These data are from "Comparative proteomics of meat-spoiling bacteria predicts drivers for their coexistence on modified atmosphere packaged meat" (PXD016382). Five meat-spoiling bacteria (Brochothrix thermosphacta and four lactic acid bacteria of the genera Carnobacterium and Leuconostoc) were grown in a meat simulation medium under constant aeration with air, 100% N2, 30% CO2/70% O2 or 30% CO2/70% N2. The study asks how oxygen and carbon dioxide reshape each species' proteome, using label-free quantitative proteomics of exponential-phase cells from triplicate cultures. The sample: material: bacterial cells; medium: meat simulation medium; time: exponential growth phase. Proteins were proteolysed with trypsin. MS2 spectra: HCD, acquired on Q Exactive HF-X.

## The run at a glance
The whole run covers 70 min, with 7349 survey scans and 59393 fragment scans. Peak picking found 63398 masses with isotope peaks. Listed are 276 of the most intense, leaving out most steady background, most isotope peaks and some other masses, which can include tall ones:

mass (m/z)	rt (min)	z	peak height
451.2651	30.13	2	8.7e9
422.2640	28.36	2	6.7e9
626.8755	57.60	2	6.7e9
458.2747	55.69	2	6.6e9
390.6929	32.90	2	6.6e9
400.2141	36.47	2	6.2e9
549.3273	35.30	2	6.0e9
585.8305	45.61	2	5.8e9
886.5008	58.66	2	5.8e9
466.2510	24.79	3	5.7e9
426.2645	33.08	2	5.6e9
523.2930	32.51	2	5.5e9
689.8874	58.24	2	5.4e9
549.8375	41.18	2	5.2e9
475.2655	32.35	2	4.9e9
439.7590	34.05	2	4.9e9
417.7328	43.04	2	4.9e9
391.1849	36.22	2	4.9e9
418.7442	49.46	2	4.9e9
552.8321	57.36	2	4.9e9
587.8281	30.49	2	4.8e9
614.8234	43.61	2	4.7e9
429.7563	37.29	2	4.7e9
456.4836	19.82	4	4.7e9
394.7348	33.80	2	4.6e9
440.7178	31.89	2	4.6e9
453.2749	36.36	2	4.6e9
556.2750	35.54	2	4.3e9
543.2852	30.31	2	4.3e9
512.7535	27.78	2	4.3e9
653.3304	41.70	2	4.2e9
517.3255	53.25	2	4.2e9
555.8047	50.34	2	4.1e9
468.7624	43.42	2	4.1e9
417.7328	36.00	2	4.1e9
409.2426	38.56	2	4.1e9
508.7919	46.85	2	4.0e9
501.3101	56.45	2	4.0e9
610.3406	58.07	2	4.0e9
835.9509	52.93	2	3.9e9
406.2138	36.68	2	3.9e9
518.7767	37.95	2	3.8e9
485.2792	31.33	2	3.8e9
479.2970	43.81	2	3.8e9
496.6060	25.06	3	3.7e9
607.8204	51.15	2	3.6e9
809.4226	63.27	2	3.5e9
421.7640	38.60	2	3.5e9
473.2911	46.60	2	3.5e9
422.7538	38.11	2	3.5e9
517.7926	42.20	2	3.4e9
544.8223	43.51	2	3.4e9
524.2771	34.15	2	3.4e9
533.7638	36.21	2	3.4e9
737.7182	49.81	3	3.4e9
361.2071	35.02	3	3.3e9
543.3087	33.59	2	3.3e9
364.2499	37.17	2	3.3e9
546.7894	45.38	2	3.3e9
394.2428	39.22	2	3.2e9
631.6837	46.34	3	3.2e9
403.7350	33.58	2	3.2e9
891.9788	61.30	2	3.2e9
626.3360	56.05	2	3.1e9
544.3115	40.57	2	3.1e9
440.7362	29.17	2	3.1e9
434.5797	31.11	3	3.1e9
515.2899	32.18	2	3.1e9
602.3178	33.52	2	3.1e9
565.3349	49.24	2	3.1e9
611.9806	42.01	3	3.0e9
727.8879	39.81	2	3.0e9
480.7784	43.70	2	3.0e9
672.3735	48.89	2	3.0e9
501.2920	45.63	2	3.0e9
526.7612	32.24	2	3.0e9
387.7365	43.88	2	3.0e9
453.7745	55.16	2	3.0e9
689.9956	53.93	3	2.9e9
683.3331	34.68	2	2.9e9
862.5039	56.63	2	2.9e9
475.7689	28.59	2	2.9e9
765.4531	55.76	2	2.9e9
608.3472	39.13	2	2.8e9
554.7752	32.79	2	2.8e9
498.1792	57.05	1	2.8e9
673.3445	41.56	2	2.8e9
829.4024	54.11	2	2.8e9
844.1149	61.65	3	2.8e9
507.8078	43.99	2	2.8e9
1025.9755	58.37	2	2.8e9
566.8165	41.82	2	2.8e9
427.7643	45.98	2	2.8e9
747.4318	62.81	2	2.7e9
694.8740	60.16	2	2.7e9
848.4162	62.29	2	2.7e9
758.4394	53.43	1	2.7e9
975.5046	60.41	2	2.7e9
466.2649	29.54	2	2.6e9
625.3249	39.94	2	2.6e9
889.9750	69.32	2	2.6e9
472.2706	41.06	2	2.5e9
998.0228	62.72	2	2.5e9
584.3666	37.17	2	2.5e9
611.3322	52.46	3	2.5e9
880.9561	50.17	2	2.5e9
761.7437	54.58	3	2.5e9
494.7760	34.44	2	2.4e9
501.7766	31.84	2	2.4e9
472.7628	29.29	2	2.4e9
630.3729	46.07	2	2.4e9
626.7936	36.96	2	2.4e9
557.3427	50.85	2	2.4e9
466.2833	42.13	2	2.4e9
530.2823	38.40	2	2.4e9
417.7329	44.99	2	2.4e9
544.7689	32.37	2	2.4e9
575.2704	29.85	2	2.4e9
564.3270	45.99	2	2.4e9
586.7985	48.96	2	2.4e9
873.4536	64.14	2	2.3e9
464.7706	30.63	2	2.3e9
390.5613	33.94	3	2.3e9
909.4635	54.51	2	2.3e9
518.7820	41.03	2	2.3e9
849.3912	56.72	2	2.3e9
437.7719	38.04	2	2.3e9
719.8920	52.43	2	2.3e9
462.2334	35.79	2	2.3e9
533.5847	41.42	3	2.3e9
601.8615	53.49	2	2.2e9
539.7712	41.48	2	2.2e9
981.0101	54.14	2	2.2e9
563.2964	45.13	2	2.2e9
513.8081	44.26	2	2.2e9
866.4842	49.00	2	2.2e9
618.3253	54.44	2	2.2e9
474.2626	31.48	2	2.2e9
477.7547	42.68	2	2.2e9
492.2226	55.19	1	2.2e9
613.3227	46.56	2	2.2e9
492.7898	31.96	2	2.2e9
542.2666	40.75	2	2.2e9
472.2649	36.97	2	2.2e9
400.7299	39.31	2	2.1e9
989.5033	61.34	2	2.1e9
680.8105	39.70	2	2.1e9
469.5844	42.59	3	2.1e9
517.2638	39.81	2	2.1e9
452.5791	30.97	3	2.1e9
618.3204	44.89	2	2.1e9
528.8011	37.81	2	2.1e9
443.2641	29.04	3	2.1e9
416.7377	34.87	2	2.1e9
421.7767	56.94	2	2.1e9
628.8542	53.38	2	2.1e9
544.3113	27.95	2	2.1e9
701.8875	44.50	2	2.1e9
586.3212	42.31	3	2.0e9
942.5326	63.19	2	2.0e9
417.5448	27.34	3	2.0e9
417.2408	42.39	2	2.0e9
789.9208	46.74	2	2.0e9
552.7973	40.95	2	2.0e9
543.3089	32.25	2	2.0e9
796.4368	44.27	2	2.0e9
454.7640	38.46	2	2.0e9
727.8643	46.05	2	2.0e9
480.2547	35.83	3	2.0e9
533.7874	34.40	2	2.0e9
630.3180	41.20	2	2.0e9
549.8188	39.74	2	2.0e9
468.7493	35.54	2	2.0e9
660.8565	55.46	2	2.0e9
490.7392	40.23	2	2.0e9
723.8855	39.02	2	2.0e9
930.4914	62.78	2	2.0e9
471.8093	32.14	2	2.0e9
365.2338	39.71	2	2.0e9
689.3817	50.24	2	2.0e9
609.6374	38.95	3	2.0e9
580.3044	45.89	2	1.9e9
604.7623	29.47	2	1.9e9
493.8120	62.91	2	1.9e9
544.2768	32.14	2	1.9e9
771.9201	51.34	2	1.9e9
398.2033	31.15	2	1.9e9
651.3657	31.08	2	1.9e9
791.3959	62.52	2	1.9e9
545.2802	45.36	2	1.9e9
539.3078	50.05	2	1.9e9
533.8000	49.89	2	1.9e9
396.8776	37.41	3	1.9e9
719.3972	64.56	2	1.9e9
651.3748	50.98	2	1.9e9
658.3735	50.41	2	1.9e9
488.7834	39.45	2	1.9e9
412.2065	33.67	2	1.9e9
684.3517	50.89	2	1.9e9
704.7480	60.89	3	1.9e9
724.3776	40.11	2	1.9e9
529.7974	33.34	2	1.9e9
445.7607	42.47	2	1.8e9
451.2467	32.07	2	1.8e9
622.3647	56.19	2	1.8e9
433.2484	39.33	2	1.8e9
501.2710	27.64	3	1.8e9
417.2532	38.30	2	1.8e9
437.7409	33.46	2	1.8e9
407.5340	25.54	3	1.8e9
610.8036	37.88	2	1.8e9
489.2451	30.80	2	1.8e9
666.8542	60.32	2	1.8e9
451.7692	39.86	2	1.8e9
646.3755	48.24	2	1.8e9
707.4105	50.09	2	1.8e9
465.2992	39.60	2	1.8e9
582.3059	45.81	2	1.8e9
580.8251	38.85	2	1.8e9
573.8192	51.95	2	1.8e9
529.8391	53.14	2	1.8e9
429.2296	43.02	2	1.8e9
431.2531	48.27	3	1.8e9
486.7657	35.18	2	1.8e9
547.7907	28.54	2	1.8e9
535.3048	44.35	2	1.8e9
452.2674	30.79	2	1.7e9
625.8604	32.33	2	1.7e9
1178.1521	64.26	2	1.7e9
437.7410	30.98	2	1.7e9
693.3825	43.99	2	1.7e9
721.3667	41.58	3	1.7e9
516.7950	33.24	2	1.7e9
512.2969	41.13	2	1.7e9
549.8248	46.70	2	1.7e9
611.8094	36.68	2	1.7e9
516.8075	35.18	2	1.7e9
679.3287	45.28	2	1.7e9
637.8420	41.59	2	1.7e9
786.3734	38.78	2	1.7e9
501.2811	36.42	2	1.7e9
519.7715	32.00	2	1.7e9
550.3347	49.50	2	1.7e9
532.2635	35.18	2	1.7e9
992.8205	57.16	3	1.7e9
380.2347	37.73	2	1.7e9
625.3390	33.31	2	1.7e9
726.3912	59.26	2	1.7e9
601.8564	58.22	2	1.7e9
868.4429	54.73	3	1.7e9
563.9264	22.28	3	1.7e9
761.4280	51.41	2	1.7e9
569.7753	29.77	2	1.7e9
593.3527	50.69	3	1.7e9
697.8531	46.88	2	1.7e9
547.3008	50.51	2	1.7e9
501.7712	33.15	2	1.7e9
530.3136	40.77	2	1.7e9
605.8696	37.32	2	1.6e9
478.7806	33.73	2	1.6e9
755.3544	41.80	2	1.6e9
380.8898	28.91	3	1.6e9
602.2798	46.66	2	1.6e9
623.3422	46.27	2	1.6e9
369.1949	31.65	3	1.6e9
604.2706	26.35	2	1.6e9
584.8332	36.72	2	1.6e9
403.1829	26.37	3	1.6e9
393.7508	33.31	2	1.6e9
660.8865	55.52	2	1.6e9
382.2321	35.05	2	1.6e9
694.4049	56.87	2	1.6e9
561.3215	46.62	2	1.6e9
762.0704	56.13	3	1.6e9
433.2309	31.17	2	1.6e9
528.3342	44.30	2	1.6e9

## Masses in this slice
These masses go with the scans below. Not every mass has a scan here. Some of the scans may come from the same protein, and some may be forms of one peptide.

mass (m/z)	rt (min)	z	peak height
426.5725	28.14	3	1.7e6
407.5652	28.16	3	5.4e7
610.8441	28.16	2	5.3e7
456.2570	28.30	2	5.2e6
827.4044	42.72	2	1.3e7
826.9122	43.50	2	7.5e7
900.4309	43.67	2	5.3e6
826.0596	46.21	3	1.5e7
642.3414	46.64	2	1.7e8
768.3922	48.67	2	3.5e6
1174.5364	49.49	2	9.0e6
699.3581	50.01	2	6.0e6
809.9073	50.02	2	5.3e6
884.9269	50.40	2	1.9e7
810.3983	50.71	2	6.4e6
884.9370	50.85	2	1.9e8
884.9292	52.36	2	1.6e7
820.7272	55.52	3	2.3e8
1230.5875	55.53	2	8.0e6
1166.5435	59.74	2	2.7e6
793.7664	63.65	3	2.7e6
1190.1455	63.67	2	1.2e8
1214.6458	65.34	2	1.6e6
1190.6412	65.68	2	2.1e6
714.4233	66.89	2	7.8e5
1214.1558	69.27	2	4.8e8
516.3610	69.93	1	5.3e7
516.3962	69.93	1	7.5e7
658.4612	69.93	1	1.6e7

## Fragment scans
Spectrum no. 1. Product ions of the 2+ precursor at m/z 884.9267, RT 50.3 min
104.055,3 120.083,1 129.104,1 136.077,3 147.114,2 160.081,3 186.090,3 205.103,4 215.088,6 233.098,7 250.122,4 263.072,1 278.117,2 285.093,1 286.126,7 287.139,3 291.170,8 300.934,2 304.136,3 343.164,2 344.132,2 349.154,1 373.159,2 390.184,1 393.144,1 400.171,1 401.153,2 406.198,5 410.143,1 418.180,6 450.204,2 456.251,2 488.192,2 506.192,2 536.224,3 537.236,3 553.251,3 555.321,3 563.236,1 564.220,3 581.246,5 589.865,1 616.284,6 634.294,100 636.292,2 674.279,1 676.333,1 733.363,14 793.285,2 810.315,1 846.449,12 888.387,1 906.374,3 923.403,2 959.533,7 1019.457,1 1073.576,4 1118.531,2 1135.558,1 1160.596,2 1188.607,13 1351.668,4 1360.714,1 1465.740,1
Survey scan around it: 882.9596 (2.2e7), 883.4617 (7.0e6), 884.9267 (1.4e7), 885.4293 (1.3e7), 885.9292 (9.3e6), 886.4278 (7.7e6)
Shortlist:
1. MTANYN[Deamidated]NILVPMDGSK: highly likely, 95%
Protein: Universal stress protein (C122C_1532, A0A9Q3STZ4)
Explained peaks:
mz,ion
147.114,y1
291.170,y3
406.198,y4
537.236,y5
634.294,y6
733.363,y7
846.449,y8
959.533,y9
1073.576,y10
1188.607,y11
1351.668,y12
676.333,y12++
233.098,b2
304.136,b3
418.180,b4
581.246,b5
810.315,b7
923.403,b8
1135.558,b10
129.104,y1-H2O
616.284,y6-H2O
215.088,b2-H2O
286.126,b3-H2O
400.171,b4-H2O
401.153,b4-NH3
563.236,b5-H2O
564.220,b5-NH3
793.285,b7-NH3
906.374,b8-NH3
1019.457,b9-NH3
1118.531,b10-NH3
205.103,a2
390.184,a4
553.251,a5
186.090,AN internal
250.122,NY-CO internal
278.117,NY internal
287.139,TAN internal
343.164,N[Deamidated]NI internal
344.132,PMD internal
349.154,ANY internal
393.144,NYN[Deamidated] internal
450.204,TANY internal
456.251,N[Deamidated]NIL internal
104.055,M immonium
136.077,Y immonium

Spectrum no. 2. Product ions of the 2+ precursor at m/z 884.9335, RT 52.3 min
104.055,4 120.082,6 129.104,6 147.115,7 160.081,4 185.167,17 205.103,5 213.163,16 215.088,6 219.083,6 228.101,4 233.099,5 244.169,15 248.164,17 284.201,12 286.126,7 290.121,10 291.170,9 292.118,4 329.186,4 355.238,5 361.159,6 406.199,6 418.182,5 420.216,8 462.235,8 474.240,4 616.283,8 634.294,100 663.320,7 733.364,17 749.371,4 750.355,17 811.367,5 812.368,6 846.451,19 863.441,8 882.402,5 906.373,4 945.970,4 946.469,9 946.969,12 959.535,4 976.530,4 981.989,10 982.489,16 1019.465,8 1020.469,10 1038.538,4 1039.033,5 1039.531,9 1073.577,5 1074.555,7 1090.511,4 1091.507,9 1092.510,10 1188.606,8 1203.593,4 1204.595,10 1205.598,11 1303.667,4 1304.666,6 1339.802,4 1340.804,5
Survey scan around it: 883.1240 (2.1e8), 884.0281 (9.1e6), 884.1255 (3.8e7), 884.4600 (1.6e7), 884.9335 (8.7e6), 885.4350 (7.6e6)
The same precursor as scan 1, but 2 min later. Recurring here: scan 1's y3, y4, y6, y7, y8, y9, y10 and y11.
Shortlist:
1. MTANYN[Deamidated]NILVPMDGSK: more likely than not, 75%
2. MTANYNN[Deamidated]ILVPMDGSK: less likely, 10%
The fragments leave the site open.
Protein: Universal stress protein (C122C_1532, A0A9Q3STZ4)
Explained peaks (best match):
mz,ion
147.115,y1
291.170,y3
406.199,y4
634.294,y6
733.364,y7
846.451,y8
959.535,y9
1073.577,y10
1188.606,y11
233.099,b2
418.182,b4
129.104,y1-H2O
616.283,y6-H2O
215.088,b2-H2O
286.126,b3-H2O
906.373,b8-NH3
1019.465,b9-NH3
205.103,a2
104.055,M immonium
1020.469,b9-NH3 iso1

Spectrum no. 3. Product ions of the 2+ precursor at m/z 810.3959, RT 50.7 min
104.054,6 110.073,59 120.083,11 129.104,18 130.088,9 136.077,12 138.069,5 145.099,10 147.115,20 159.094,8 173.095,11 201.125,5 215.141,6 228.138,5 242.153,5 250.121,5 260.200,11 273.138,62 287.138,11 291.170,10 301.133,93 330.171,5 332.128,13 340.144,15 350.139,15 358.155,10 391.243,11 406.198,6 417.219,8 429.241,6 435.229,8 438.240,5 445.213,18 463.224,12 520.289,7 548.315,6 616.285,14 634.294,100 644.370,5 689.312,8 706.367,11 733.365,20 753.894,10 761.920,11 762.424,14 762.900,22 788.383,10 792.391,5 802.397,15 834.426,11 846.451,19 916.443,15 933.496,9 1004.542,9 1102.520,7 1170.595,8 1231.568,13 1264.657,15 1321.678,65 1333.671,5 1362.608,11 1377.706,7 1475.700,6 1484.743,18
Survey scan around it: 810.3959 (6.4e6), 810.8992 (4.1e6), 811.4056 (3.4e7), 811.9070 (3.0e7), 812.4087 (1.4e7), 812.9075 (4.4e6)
Shortlist:
1. TANYN[Ammonia-loss]NILVPMDGSK: less likely, 35%
2. TANYNN[Ammonia-loss]ILVPMDGSK: less likely, 35%
The fragments leave the site open.
Protein: Universal stress protein (C122C_1532, A0A9Q3STZ4), if the peptide is right
Explained peaks (best match):
mz,ion
147.115,y1
291.170,y3
406.198,y4
634.294,y6
733.365,y7
846.451,y8
1170.595,y11
1333.671,y12
173.095,b2
287.138,b3
129.104,y1-H2O
130.088,y1-NH3
616.285,y6-H2O
145.099,a2
438.240,N[Ammonia-loss]NIL internal
104.054,M immonium
136.077,Y immonium

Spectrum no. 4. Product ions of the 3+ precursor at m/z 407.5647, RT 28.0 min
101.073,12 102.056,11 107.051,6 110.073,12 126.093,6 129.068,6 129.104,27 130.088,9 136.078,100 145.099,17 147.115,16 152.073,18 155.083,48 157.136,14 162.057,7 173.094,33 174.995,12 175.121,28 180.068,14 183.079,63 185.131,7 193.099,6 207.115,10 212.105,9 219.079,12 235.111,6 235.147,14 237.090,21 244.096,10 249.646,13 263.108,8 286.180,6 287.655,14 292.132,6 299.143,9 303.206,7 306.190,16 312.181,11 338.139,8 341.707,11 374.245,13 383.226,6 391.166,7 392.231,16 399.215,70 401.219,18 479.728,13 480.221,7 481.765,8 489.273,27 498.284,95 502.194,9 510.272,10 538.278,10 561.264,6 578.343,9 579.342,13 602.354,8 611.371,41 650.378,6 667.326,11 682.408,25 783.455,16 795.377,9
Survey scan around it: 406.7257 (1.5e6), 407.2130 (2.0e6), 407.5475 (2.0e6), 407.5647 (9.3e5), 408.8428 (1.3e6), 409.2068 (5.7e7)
Shortlist:
1. YKQQAIDAGVK: almost certain, 99%
Protein: Universal stress protein (C122C_1532, A0A9Q3STZ4)
Explained peaks:
mz,ion
147.115,y1
303.206,y3
374.245,y4
489.273,y5
602.354,y6
129.104,y1-H2O
130.088,y1-NH3
286.180,y3-NH3
392.231,a3
244.096,DAG internal
101.073,Q immonium
136.078,Y immonium

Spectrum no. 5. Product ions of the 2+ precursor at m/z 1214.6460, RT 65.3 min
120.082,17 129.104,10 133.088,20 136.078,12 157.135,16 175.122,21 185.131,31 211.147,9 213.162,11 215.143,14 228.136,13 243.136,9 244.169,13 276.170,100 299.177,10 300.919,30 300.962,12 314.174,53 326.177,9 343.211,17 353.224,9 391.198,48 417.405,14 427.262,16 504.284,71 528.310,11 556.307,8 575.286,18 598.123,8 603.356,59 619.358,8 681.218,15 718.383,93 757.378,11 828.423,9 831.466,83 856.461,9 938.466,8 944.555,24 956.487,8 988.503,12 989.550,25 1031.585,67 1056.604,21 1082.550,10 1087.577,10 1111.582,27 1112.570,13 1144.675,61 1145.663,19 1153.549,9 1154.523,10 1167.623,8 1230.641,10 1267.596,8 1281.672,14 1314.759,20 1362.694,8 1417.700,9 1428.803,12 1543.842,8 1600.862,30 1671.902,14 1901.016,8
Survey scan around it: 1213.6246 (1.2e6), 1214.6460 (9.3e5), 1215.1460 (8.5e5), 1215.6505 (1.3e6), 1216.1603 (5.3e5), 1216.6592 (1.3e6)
Shortlist:
1. AIELTNDAGDNGILSILN[Deamidated]VIDTR: almost certain, 99%
Protein: Universal stress protein (C122C_1532, A0A9Q3STZ4)
Explained peaks:
mz,ion
175.122,y1
276.170,y2
391.198,y3
504.284,y4
603.356,y5
718.383,y6
831.466,y7
944.555,y8
1031.585,y9
1144.675,y10
1314.759,y12
1428.803,y13
1543.842,y14
1600.862,y15
1671.902,y16
1901.016,y18
185.131,b2
314.174,b3
427.262,b4
528.310,b5
757.378,b7
828.423,b8
1154.523,b12-NH3
1267.596,b13-NH3
157.135,a2
213.162,VI internal
215.143,LT internal
243.136,IE internal

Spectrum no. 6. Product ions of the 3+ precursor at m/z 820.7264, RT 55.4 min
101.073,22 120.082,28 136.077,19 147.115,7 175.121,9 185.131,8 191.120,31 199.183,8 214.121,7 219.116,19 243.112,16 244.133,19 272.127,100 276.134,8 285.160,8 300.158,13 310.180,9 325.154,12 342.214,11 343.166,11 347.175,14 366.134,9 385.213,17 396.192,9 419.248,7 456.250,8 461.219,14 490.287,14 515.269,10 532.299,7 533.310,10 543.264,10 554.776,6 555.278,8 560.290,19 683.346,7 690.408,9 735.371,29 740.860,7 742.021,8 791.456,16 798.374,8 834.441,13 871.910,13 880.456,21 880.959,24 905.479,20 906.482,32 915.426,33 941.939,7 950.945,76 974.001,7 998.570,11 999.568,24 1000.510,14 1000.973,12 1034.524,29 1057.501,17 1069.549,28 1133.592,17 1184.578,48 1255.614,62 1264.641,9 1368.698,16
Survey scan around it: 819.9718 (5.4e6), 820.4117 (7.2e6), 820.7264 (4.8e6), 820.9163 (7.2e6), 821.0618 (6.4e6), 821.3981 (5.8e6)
Shortlist:
1. AFQNVASFDDTMVEAVSDETRK: almost certain, 99%
Protein: Universal stress protein (C122C_1532, A0A9Q3STZ4)
Explained peaks:
mz,ion
147.115,y1
533.310,y4
735.371,y6
834.441,y7
905.479,y8
1034.524,y9
1133.592,y10
1264.641,y11
683.346,y12++
740.860,y13++
798.374,y14++
871.910,y15++
915.426,y16++
950.945,y17++
1057.501,y19++
219.116,b2
347.175,b3
461.219,b4
560.290,b5
941.939,y17-H2O++
543.264,b5-NH3
191.120,a2
285.160,NVA internal
300.158,VEA internal
101.073,Q immonium
120.082,F immonium
Likely interfering peptide: DGVIADYDTTVAMIR (2+, m/z 820.41): y1 175.121, b3 272.127, b4 385.213, y3 419.248, b5 456.250, y4 490.287, y6 690.408, y7 791.456, y8 906.482, y9 1069.549, y10 1184.578, y11 1255.614, y12 1368.698

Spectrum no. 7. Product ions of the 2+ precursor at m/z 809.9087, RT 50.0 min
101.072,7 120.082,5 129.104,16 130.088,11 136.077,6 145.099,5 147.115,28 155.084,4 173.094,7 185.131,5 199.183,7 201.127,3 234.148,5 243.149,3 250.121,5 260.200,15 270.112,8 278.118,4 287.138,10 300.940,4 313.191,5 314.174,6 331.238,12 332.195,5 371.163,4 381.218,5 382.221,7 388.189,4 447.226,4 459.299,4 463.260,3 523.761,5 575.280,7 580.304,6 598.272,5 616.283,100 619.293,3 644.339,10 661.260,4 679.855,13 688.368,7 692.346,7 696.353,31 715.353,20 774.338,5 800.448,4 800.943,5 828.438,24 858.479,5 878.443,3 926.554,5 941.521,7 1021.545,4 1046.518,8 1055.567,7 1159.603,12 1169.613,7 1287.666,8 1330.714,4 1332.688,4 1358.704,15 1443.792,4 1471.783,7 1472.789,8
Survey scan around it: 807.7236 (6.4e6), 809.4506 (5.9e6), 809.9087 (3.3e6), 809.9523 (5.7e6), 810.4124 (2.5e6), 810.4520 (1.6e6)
Shortlist:
1. TANYNNILVPMD[Dehydrated]GSK: highly likely, 85%
Protein: Universal stress protein (C122C_1532, A0A9Q3STZ4)
Explained peaks:
mz,ion
147.115,y1
234.148,y2
388.189,y4
616.283,y6
715.353,y7
828.438,y8
941.521,y9
1055.567,y10
1169.613,y11
1332.688,y12
173.094,b2
287.138,b3
129.104,y1-H2O
130.088,y1-NH3
371.163,y4-NH3
598.272,y6-H2O
155.084,b2-H2O
270.112,b3-NH3
661.260,b6-NH3
145.099,a2
250.121,NY-CO internal
278.118,NY internal
136.077,Y immonium

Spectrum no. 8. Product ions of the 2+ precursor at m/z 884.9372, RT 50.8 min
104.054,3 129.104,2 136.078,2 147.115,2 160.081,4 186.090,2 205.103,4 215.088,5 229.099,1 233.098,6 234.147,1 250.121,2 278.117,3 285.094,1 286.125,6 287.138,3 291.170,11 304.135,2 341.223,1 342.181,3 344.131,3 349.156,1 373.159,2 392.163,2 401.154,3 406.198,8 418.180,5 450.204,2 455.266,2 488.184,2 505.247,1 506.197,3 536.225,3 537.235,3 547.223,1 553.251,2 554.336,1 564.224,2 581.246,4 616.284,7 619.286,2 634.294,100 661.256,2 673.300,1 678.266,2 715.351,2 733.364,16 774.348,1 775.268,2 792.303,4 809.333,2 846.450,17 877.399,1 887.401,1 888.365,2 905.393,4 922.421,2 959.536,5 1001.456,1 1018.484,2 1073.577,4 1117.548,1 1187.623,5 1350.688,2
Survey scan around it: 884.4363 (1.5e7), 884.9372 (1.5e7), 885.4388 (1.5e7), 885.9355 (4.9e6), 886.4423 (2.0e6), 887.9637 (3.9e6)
Shortlist:
1. MTANYNNILVPMDGSK with an M+1 precursor: almost certain, 99%
Protein: Universal stress protein (C122C_1532, A0A9Q3STZ4)
Explained peaks:
mz,ion
147.115,y1
234.147,y2
291.170,y3
406.198,y4
537.235,y5
634.294,y6
733.364,y7
846.450,y8
959.536,y9
1073.577,y10
1187.623,y11
1350.688,y12
233.098,b2
304.135,b3
418.180,b4
581.246,b5
809.333,b7
922.421,b8
129.104,y1-H2O
616.284,y6-H2O
715.351,y7-H2O
215.088,b2-H2O
286.125,b3-H2O
401.154,b4-NH3
564.224,b5-NH3
678.266,b6-NH3
792.303,b7-NH3
905.393,b8-NH3
1018.484,b9-NH3
1117.548,b10-NH3
205.103,a2
553.251,a5
186.090,AN internal
250.121,NY-CO internal
278.117,NY internal
287.138,TAN internal
341.223,NIL internal
342.181,NNI internal
344.131,PMD internal
349.156,ANY internal
392.163,NYN internal
450.204,TANY internal
455.266,NNIL internal
488.184,PMDGS internal
505.247,YNNI internal
104.054,M immonium
136.078,Y immonium

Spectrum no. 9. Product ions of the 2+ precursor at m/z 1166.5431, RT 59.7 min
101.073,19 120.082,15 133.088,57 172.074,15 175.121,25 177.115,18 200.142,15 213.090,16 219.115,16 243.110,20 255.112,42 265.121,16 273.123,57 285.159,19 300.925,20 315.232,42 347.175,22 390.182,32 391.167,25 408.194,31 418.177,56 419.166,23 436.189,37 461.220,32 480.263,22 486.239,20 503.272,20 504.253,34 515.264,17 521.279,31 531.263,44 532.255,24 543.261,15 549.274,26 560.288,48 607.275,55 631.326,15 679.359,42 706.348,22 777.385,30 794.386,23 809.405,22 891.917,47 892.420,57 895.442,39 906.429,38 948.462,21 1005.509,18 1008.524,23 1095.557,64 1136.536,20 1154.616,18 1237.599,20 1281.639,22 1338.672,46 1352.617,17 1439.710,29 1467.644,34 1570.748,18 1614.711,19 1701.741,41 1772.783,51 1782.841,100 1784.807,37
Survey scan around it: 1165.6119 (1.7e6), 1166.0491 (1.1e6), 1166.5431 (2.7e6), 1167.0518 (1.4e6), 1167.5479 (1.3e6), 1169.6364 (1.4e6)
Compared with scan 6, the neutral mass is about 128.09 Da lighter. Shared peaks include scan 6's b2, b3, b4 and b5. Shifted by that mass: that scan's y6 to 607.275 (y5 here), y7 to 706.348 (y6 here), y8 to 777.385 (y7 here), y9 to 906.429 (y8 here), y11 to 1136.536 (y10 here).
Shortlist:
1. AFQNVASFDDTMVEAVSDETR: almost certain, 99%
Protein: Universal stress protein (C122C_1532, A0A9Q3STZ4)
Explained peaks:
mz,ion
175.121,y1
607.275,y5
706.348,y6
777.385,y7
906.429,y8
1136.536,y10
1352.617,y12
1467.644,y13
1614.711,y14
1701.741,y15
1772.783,y16
219.115,b2
347.175,b3
461.220,b4
560.288,b5
631.326,b6
543.261,b5-NH3
285.159,NVA internal
390.182,FQN internal
101.073,Q immonium
120.082,F immonium

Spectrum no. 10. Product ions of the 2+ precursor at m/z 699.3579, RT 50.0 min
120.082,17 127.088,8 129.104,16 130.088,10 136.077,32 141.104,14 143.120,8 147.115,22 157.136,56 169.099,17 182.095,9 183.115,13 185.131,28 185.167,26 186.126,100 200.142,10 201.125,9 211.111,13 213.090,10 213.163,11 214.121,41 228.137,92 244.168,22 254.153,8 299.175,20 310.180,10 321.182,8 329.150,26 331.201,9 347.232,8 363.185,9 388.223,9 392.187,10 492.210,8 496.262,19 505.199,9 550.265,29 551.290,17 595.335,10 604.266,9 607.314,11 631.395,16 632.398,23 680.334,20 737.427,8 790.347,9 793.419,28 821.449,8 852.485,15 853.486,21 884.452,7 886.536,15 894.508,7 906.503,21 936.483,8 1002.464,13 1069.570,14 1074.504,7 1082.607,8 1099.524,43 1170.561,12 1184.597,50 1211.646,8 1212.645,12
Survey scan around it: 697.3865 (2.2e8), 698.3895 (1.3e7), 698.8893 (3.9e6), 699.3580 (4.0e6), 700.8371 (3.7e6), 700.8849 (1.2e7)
Shortlist:
1. NVDYLIEYGSPK: almost certain, 99%
Protein: Universal stress protein (C122C_1532, A0A9Q3STZ4)
Explained peaks:
mz,ion
147.115,y1
244.168,y2
331.201,y3
388.223,y4
551.290,y5
680.334,y6
793.419,y7
906.503,y8
1069.570,y9
1184.597,y10
214.121,b2
329.150,b3
492.210,b4
129.104,y1-H2O
130.088,y1-NH3
186.126,a2
392.187,DYL internal
136.077,Y immonium
Likely interfering peptide: LNAPDYEVWYK (2+, m/z 699.35): b2 228.137, b3 299.175, y2 310.180, y3 496.262, y4 595.335, y7 1002.464, y8 1099.524, y9 1170.561

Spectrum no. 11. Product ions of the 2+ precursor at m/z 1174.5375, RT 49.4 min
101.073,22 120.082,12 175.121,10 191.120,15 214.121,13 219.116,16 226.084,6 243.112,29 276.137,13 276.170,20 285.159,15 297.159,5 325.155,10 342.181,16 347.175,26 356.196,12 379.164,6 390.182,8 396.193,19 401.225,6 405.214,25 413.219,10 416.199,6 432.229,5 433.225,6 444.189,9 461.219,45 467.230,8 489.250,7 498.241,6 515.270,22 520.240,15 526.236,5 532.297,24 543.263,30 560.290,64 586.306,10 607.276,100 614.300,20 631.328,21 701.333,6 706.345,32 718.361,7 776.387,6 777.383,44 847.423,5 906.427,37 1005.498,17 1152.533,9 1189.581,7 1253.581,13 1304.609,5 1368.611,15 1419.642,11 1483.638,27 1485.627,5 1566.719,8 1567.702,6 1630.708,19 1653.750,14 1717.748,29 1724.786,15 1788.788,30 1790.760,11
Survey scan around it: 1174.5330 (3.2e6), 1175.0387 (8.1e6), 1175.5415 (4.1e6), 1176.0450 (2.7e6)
Compared with scan 9, the neutral mass is about 15.99 Da heavier. Recurring here: scan 9's b4, b5, b6, y1, y5, y6, y7 and y8. Moved by the same mass: that scan's y10 to 1152.533, y12 to 1368.611, y13 to 1483.638, y14 to 1630.708, y15 to 1717.748.
Shortlist:
1. AFQNVASFDDTM[Oxidation]VEAVSDETR: almost certain, 99%
Protein: Universal stress protein (C122C_1532, A0A9Q3STZ4)
Explained peaks:
mz,ion
175.121,y1
276.170,y2
405.214,y3
520.240,y4
607.276,y5
706.345,y6
777.383,y7
906.427,y8
1005.498,y9
1152.533,y10
1253.581,y11
1368.611,y12
1483.638,y13
1630.708,y14
1717.748,y15
1788.788,y16
219.116,b2
347.175,b3
461.219,b4
560.290,b5
631.328,b6
718.361,b7
1189.581,y11-CH4SO
1304.609,y12-CH4SO
1419.642,y13-CH4SO
1566.719,y14-CH4SO
1653.750,y15-CH4SO
1724.786,y16-CH4SO
444.189,b4-NH3
543.263,b5-NH3
614.300,b6-NH3
701.333,b7-NH3
847.423,b8-H2O
191.120,a2
433.225,a4
532.297,a5
214.121,NV internal
243.112,QN internal
276.137,FQ internal
285.159,NVA internal
342.181,QNV internal
390.182,FQN internal
413.219,QNVA internal
489.250,FQNV internal
101.073,Q immonium
120.082,F immonium

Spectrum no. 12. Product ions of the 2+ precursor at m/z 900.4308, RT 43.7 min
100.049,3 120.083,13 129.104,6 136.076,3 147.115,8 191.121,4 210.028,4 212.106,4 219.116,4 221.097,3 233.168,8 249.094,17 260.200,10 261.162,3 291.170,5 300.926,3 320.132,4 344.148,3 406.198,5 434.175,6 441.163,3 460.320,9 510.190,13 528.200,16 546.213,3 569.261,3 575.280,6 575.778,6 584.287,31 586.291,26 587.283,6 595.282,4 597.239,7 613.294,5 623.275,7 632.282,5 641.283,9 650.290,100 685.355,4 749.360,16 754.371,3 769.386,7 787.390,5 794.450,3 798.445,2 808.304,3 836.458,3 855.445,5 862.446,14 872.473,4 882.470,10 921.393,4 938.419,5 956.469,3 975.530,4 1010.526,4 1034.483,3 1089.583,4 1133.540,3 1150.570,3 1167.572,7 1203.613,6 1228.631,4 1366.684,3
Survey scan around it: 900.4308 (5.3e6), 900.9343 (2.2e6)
Against scan 1, the neutral mass is about 31.01 Da heavier. Shared peaks include scan 1's y1, y3 and y4.
Shortlist:
1. M[Oxidation]TANYNNILVPM[Oxidation]DGSK: almost certain, 99%
Protein: Universal stress protein (C122C_1532, A0A9Q3STZ4)
Explained peaks:
mz,ion
147.115,y1
291.170,y3
406.198,y4
650.290,y6
749.360,y7
862.446,y8
975.530,y9
1089.583,y10
1203.613,y11
1366.684,y12
249.094,b2
320.132,b3
434.175,b4
597.239,b5
938.419,b8
1150.570,b10
129.104,y1-H2O
586.291,y6-CH4SO
632.282,y6-H2O
798.445,y8-CH4SO
808.304,b7-NH3
921.393,b8-NH3
1034.483,b9-NH3
1133.540,b10-NH3
221.097,a2
136.076,Y immonium

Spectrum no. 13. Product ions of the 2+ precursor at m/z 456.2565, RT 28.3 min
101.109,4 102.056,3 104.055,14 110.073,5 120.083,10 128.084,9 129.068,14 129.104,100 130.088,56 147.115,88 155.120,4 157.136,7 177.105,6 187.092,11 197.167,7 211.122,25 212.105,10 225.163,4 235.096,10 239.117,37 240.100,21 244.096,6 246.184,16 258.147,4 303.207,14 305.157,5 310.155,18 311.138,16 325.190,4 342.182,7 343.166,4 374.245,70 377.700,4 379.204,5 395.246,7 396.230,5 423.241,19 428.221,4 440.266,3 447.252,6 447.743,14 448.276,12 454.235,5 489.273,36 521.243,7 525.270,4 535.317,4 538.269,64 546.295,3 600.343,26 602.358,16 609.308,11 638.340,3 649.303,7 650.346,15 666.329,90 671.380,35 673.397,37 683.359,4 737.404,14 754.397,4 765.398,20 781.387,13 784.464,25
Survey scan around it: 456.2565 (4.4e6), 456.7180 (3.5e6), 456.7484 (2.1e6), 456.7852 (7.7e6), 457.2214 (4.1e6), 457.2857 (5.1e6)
Shortlist: not identified

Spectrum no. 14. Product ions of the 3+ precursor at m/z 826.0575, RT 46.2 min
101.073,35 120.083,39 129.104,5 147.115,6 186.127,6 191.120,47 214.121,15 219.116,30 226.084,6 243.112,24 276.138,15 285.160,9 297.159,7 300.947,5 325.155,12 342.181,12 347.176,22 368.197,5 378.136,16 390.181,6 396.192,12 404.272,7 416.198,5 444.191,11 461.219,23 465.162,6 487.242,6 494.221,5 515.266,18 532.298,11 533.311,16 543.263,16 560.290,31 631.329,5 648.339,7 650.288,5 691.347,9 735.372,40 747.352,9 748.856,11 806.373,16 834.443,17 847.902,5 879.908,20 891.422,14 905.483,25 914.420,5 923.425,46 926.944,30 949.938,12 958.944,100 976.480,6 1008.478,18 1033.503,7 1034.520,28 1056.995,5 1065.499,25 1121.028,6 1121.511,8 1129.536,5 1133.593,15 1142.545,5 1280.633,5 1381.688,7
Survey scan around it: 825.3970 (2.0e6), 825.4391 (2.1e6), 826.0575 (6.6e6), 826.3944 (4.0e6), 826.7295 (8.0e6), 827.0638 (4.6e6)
Against scan 6, this peptide measures about 15.99 Da heavier. Shared peaks include that scan's b5, y1, y4, y6, y7, y8, y9 and y10. Moved by the same mass, divided by the ion's charge: scan 6's y11 to 1280.633, y12++ to 691.347, y13++ to 748.856, y14++ to 806.373, y15++ to 879.908.
Shortlist:
1. AFQNVASFDDTM[Oxidation]VEAVSDETRK: almost certain, 99%
Protein: Universal stress protein (C122C_1532, A0A9Q3STZ4)
Explained peaks:
mz,ion
147.115,y1
533.311,y4
648.339,y5
735.372,y6
834.443,y7
905.483,y8
1034.520,y9
1133.593,y10
1280.633,y11
1381.688,y12
691.347,y12++
748.856,y13++
806.373,y14++
879.908,y15++
923.425,y16++
958.944,y17++
1008.478,y18++
1065.499,y19++
1129.536,y20++
219.116,b2
347.176,b3
461.219,b4
560.290,b5
631.329,b6
129.104,y1-H2O
891.422,y16-CH4SO++
914.420,y16-H2O++
926.944,y17-CH4SO++
949.938,y17-H2O++
976.480,y18-CH4SO++
1033.503,y19-CH4SO++
1056.995,y19-NH3++
1121.028,y20-NH3++
444.191,b4-NH3
543.263,b5-NH3
191.120,a2
532.298,a5
186.127,NV-CO internal
214.121,NV internal
243.112,QN internal
276.138,FQ internal
285.160,NVA internal
342.181,QNV internal
378.136,FDD internal
390.181,FQN internal
101.073,Q immonium
120.083,F immonium

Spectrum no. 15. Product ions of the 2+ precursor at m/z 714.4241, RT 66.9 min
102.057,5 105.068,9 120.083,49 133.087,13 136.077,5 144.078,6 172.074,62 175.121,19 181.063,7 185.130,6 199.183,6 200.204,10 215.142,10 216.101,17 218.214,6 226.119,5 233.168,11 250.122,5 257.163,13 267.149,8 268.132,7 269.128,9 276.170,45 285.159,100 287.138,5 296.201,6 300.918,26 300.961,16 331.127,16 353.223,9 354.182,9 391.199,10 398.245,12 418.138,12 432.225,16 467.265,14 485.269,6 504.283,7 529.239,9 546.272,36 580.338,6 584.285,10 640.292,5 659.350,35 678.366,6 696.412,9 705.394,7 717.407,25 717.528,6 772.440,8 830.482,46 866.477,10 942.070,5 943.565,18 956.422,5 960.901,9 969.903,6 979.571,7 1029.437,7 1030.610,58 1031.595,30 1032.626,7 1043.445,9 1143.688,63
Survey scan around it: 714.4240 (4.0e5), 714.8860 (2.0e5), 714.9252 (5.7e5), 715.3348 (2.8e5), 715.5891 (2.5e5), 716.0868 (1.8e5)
Compared with scan 5, the neutral mass is about 1000.44 Da lighter. The peaks in common include scan 5's y1, y2, y3 and y4.
Shortlist:
1. NGILSILNVIDTR: almost certain, 99%
Protein: Universal stress protein (C122C_1532, A0A9Q3STZ4)
Explained peaks:
mz,ion
175.121,y1
276.170,y2
391.199,y3
504.283,y4
830.482,y7
943.565,y8
1030.610,y9
1143.688,y10
172.074,b2
285.159,b3
398.245,b4
267.149,b3-H2O
268.132,b3-NH3
467.265,b5-H2O
144.078,a2
257.163,a3

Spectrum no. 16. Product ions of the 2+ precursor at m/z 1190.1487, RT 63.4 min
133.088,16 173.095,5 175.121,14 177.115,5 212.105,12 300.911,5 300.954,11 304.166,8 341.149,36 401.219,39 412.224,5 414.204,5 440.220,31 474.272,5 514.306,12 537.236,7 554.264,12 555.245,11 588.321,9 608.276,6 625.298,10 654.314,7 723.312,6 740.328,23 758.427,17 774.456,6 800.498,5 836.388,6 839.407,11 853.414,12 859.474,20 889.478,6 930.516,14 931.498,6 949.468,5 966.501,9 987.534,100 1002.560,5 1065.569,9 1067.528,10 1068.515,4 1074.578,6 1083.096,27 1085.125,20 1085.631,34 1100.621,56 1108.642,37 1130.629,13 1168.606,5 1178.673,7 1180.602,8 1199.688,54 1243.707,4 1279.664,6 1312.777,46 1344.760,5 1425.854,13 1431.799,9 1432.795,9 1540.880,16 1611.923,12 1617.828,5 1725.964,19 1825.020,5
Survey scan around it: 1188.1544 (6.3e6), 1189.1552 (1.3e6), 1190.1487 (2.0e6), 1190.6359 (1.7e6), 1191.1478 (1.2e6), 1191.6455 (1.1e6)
Shortlist:
1. DVPNEVNADIIVIGATGLNAVER: almost certain, 99%
Protein: Universal stress protein (C122C_1532, A0A9Q3STZ4)
Explained peaks:
mz,ion
175.121,y1
304.166,y2
474.272,y4
588.321,y5
758.427,y7
859.474,y8
930.516,y9
987.534,y10
1100.621,y11
1199.688,y12
1312.777,y13
1425.854,y14
1540.880,y15
1611.923,y16
1725.964,y17
1825.020,y18
1083.096,y21++
555.245,b5
654.314,b6
839.407,b8
1067.528,b10
1180.602,b11
1279.664,b12
1074.578,y21-NH3++
537.236,b5-H2O
173.095,AT internal
212.105,PN internal
341.149,PNE internal
414.204,EVNA internal
440.220,VPNE internal
554.264,PNEVN internal
625.298,PNEVNA internal

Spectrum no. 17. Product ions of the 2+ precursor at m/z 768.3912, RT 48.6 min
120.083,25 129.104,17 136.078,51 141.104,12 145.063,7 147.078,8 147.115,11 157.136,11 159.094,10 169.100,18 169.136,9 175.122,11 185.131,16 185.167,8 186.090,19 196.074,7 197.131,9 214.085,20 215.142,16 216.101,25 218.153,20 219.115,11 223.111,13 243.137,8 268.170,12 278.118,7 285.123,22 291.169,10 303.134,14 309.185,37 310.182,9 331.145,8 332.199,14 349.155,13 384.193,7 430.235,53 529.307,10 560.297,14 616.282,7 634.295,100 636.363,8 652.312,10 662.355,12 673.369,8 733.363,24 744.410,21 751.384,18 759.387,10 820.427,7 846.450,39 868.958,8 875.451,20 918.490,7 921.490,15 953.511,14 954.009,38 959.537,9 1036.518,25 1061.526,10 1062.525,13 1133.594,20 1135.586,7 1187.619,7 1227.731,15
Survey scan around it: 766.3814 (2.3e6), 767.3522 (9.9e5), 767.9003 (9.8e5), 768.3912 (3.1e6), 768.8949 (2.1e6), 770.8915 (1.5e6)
Compared with scan 1, this peptide measures about 233.07 Da lighter. Recurring here: that scan's y1, y3, y6, y7, y8 and y9.
Shortlist:
1. ANYNNILVPMDGSK: almost certain, 99%
Protein: Universal stress protein (C122C_1532, A0A9Q3STZ4)
Explained peaks:
mz,ion
147.115,y1
291.169,y3
634.295,y6
733.363,y7
846.450,y8
959.537,y9
1187.619,y11
186.090,b2
349.155,b3
129.104,y1-H2O
616.282,y6-H2O
331.145,b3-H2O
759.387,precursor-H2O++
136.078,Y immonium

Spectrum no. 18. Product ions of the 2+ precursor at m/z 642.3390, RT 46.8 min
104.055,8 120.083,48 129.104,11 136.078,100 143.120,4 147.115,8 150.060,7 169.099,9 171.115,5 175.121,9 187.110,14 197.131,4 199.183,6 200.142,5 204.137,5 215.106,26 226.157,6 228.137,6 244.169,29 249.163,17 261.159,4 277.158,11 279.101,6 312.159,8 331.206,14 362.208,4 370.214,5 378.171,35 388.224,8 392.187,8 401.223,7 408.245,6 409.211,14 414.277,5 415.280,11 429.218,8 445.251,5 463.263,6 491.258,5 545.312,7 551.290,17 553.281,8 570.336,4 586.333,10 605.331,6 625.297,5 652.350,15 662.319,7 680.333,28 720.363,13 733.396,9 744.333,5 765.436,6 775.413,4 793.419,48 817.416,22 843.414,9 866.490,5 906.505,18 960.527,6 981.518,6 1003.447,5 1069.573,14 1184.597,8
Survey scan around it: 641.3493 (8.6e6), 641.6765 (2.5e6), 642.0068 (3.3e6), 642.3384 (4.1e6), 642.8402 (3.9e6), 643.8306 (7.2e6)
Relative to scan 10, the neutral mass is about 114.04 Da lighter. Shared peaks include that scan's y3, y4, y5, y6, y7, y8, y9 and y10. Moved by the same mass: that scan's b3 to 215.106 (b2 here), b4 to 378.171 (b3 here).
Shortlist:
1. VDYLIEYGSPK: almost certain, 99%
Protein: Universal stress protein (C122C_1532, A0A9Q3STZ4)
Explained peaks:
mz,ion
147.115,y1
244.169,y2
331.206,y3
388.224,y4
551.290,y5
680.333,y6
793.419,y7
906.505,y8
1069.573,y9
1184.597,y10
215.106,b2
378.171,b3
491.258,b4
129.104,y1-H2O
226.157,y2-H2O
370.214,y4-H2O
662.319,y6-H2O
775.413,y7-H2O
586.333,b5-H2O
187.110,a2
463.263,a4
249.163,YL-CO internal
277.158,YL internal
279.101,DY internal
392.187,DYL internal
136.078,Y immonium

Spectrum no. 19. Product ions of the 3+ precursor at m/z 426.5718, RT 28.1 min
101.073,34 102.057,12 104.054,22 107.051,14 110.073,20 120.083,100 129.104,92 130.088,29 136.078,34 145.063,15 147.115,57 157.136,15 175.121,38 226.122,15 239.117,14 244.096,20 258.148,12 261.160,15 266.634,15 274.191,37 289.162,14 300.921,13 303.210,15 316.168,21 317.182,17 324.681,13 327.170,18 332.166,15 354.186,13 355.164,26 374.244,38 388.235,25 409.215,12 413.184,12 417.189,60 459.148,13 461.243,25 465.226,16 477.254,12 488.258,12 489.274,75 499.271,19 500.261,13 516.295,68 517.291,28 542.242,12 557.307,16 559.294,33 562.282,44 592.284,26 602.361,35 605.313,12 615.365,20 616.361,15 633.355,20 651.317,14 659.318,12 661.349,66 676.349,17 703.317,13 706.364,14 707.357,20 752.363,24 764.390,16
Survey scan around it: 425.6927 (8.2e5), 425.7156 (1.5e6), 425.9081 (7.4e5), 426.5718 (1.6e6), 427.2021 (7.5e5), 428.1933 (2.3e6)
Shortlist:
1. [Carbamidomethyl]-YKQQAIDAGVK: about even, 45%
2. YK[Carbamidomethyl]QQAIDAGVK: less likely, 30%
The fragments leave the site open.
Protein: Universal stress protein (C122C_1532, A0A9Q3STZ4), if the peptide is right
Explained peaks (best match):
mz,ion
147.115,y1
303.210,y3
374.244,y4
489.274,y5
602.361,y6
477.254,b3
605.313,b4
676.349,b5
488.258,b8++
129.104,y1-H2O
130.088,y1-NH3
332.166,b2-NH3
659.318,b5-NH3
244.096,DAG internal
101.073,Q immonium
136.078,Y immonium

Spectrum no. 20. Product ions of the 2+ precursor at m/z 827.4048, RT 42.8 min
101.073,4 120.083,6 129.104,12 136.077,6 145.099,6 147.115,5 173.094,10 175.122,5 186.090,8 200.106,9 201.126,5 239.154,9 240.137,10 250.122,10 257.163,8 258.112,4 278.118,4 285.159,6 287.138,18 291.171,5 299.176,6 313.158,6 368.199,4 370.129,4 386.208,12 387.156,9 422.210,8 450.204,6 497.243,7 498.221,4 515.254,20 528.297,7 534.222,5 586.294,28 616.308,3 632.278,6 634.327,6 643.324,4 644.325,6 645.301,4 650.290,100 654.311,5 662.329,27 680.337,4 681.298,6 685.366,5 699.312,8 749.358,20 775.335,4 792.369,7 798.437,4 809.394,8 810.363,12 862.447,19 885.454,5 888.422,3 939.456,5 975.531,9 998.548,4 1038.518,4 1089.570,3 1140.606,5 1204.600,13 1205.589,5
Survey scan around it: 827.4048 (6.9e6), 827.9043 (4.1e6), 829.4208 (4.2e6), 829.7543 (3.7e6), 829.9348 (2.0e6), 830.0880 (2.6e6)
Compared with scan 12, this peptide measures about 146.05 Da lighter. The peaks in common include scan 12's y1, y3, y6, y7, y8, y9 and y10. Shifted by that mass: that scan's b8 to 792.369 (b7 here).
Shortlist:
1. TANYN[Deamidated]NILVPM[Oxidation]DGSK: highly likely, 95%
Protein: Universal stress protein (C122C_1532, A0A9Q3STZ4)
Explained peaks:
mz,ion
147.115,y1
291.171,y3
650.290,y6
749.358,y7
862.447,y8
975.531,y9
1089.570,y10
1204.600,y11
173.094,b2
287.138,b3
450.204,b4
792.369,b7
129.104,y1-H2O
586.294,y6-CH4SO
632.278,y6-H2O
1140.606,y11-CH4SO
775.335,b7-NH3
888.422,b8-NH3
145.099,a2
422.210,a4
136.077,Y immonium

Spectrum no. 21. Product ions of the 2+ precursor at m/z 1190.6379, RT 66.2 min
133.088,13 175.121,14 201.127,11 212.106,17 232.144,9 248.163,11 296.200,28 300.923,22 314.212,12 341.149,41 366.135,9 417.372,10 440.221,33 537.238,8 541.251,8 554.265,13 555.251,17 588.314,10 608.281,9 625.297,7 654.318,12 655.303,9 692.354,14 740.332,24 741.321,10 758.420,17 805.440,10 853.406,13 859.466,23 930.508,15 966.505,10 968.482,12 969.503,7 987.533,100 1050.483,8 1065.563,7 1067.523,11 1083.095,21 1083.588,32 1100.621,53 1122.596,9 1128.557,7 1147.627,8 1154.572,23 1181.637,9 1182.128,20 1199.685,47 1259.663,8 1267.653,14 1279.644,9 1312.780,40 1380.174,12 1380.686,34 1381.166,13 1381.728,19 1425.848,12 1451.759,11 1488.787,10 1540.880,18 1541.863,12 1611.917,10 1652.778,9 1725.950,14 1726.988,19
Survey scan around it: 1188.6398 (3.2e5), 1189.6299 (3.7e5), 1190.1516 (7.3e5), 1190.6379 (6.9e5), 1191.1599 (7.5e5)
Shortlist:
1. DVPNEVNADIIVIGATGLNAVER with an M+1 precursor: highly likely, 85%
Protein: Universal stress protein (C122C_1532, A0A9Q3STZ4)
Explained peaks:
mz,ion
175.121,y1
588.314,y5
758.420,y7
859.466,y8
930.508,y9
987.533,y10
1100.621,y11
1199.685,y12
1312.780,y13
1425.848,y14
1540.880,y15
1611.917,y16
1725.950,y17
1083.095,y21++
555.251,b5
654.318,b6
1067.523,b10
1279.644,b12
969.503,y10-H2O
1083.588,y11-NH3
537.238,b5-H2O
1050.483,b10-NH3
1181.637,precursor-NH3++
212.106,PN internal
341.149,PNE internal
554.265,PNEVN internal
625.297,PNEVNA internal

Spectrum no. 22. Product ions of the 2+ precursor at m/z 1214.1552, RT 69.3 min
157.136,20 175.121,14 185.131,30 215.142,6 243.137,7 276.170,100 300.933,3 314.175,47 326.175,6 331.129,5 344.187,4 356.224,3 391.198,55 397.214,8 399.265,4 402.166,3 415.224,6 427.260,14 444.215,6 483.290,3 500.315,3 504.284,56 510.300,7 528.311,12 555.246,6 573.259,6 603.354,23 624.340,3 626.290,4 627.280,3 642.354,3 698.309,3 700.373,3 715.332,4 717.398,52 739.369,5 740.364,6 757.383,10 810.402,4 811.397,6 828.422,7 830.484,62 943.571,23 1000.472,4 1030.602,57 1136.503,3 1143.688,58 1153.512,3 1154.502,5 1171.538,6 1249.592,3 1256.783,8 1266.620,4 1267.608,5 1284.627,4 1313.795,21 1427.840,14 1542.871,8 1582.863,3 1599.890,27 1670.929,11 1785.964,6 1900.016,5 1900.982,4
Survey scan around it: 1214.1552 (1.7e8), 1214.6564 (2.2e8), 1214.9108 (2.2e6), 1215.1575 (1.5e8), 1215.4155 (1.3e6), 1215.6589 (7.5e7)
Against scan 5, this peptide measures about 0.98 Da lighter. The peaks in common include that scan's b5, b7, b8, y1, y2, y3, y4 and y5. Shifted by that mass: scan 5's y6 to 717.398, y7 to 830.484, y8 to 943.571, y9 to 1030.602, y10 to 1143.688.
Shortlist:
1. AIELTNDAGDNGILSILNVIDTR: almost certain, 99%
Protein: Universal stress protein (C122C_1532, A0A9Q3STZ4)
Explained peaks:
mz,ion
175.121,y1
276.170,y2
391.198,y3
504.284,y4
603.354,y5
717.398,y6
830.484,y7
943.571,y8
1030.602,y9
1143.688,y10
1256.783,y11
1313.795,y12
1427.840,y13
1542.871,y14
1599.890,y15
1670.929,y16
1785.964,y17
1900.016,y18
185.131,b2
314.175,b3
427.260,b4
528.311,b5
642.354,b6
757.383,b7
828.422,b8
1000.472,b10
1171.538,b12
1284.627,b13
700.373,y6-NH3
1582.863,y15-NH3
510.300,b5-H2O
624.340,b6-H2O
739.369,b7-H2O
811.397,b8-NH3
1154.502,b12-NH3
1266.620,b13-H2O
1267.608,b13-NH3
157.136,a2
399.265,a4
500.315,a5
215.142,LT internal
243.137,IE internal
326.175,ELT-H2O internal
331.129,TND internal
344.187,ELT internal
356.224,IEL internal
402.166,TNDA internal
444.215,LTND internal

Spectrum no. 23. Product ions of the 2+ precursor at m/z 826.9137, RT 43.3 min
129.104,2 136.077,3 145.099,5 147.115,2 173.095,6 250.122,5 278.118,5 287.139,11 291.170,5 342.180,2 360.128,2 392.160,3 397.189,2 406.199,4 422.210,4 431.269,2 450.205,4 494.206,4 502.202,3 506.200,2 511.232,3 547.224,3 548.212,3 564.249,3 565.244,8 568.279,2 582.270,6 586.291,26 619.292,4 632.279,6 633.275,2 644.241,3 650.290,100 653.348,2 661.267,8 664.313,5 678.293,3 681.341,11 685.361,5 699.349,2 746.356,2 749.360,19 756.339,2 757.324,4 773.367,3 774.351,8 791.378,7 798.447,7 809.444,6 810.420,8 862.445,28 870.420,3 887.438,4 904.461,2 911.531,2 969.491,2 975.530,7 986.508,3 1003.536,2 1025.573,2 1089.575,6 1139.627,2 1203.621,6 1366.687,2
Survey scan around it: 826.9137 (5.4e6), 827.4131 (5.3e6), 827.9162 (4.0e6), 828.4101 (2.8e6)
Against scan 20, the neutral mass is about 0.98 Da lighter. Recurring here: that scan's b4, y1, y3, y6, y7, y8, y9 and y10. Shifted by that mass: that scan's b7 to 791.378, y11 to 1203.621.
Shortlist:
1. TANYNNILVPM[Oxidation]DGSK: almost certain, 99%
Protein: Universal stress protein (C122C_1532, A0A9Q3STZ4)
Explained peaks:
mz,ion
147.115,y1
291.170,y3
406.199,y4
650.290,y6
749.360,y7
862.445,y8
975.530,y9
1089.575,y10
1203.621,y11
1366.687,y12
173.095,b2
287.139,b3
450.205,b4
564.249,b5
678.293,b6
791.378,b7
904.461,b8
1003.536,b9
129.104,y1-H2O
586.291,y6-CH4SO
632.279,y6-H2O
685.361,y7-CH4SO
798.447,y8-CH4SO
911.531,y9-CH4SO
1025.573,y10-CH4SO
1139.627,y11-CH4SO
547.224,b5-NH3
661.267,b6-NH3
773.367,b7-H2O
774.351,b7-NH3
887.438,b8-NH3
986.508,b9-NH3
145.099,a2
422.210,a4
250.122,NY-CO internal
278.118,NY internal
342.180,NNI internal
360.128,PM[Oxidation]D internal
392.160,NYN internal
136.077,Y immonium

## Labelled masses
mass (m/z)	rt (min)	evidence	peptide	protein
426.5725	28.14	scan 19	[Carbamidomethyl]-YKQQAIDAGVK (only a guess)	Universal stress protein (A0A9Q3STZ4), if the peptide is right
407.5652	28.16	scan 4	YKQQAIDAGVK	Universal stress protein (A0A9Q3STZ4)
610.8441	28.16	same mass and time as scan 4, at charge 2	YKQQAIDAGVK	Universal stress protein (A0A9Q3STZ4)
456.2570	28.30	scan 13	unknown	-
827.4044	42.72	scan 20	TANYN[Deamidated]NILVPM[Oxidation]DGSK	Universal stress protein (A0A9Q3STZ4)
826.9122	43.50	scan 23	TANYNNILVPM[Oxidation]DGSK	Universal stress protein (A0A9Q3STZ4)
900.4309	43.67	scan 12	M[Oxidation]TANYNNILVPM[Oxidation]DGSK	Universal stress protein (A0A9Q3STZ4)
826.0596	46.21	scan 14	AFQNVASFDDTM[Oxidation]VEAVSDETRK	Universal stress protein (A0A9Q3STZ4)
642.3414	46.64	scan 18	VDYLIEYGSPK	Universal stress protein (A0A9Q3STZ4)
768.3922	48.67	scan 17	ANYNNILVPMDGSK	Universal stress protein (A0A9Q3STZ4)
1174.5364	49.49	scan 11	AFQNVASFDDTM[Oxidation]VEAVSDETR	Universal stress protein (A0A9Q3STZ4)
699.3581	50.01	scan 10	NVDYLIEYGSPK	Universal stress protein (A0A9Q3STZ4)
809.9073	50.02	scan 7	TANYNNILVPMD[Dehydrated]GSK	Universal stress protein (A0A9Q3STZ4)
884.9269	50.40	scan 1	MTANYN[Deamidated]NILVPMDGSK	Universal stress protein (A0A9Q3STZ4)
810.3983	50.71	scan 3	TANYN[Ammonia-loss]NILVPMDGSK (only a guess)	Universal stress protein (A0A9Q3STZ4), if the peptide is right
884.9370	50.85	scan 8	MTANYNNILVPMDGSK with an M+1 precursor	Universal stress protein (A0A9Q3STZ4)
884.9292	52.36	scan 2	MTANYN[Deamidated]NILVPMDGSK (site uncertain)	Universal stress protein (A0A9Q3STZ4)
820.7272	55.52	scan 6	AFQNVASFDDTMVEAVSDETRK	Universal stress protein (A0A9Q3STZ4)
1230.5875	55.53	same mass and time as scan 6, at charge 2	AFQNVASFDDTMVEAVSDETRK	Universal stress protein (A0A9Q3STZ4)
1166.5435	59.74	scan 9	AFQNVASFDDTMVEAVSDETR	Universal stress protein (A0A9Q3STZ4)
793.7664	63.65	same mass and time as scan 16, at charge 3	DVPNEVNADIIVIGATGLNAVER	Universal stress protein (A0A9Q3STZ4)
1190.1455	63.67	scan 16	DVPNEVNADIIVIGATGLNAVER	Universal stress protein (A0A9Q3STZ4)
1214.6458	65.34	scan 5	AIELTNDAGDNGILSILN[Deamidated]VIDTR	Universal stress protein (A0A9Q3STZ4)
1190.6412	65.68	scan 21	DVPNEVNADIIVIGATGLNAVER with an M+1 precursor	Universal stress protein (A0A9Q3STZ4)
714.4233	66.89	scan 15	NGILSILNVIDTR	Universal stress protein (A0A9Q3STZ4)
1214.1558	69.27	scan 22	AIELTNDAGDNGILSILNVIDTR	Universal stress protein (A0A9Q3STZ4)
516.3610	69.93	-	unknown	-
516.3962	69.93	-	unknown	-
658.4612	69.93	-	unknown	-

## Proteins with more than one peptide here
- Scans 1, 2, 4, 5, 6, 7, 8, 9, 10, 11, 12, 14, 15, 16, 17, 18, 20, 21, 22 and 23: 11 peptides of Universal stress protein (C122C_1532, A0A9Q3STZ4). These scans cover residues 1-16, 25-69, 74-96 and 102-124 of its 147 residues. Scans 3 and 19 may belong here too.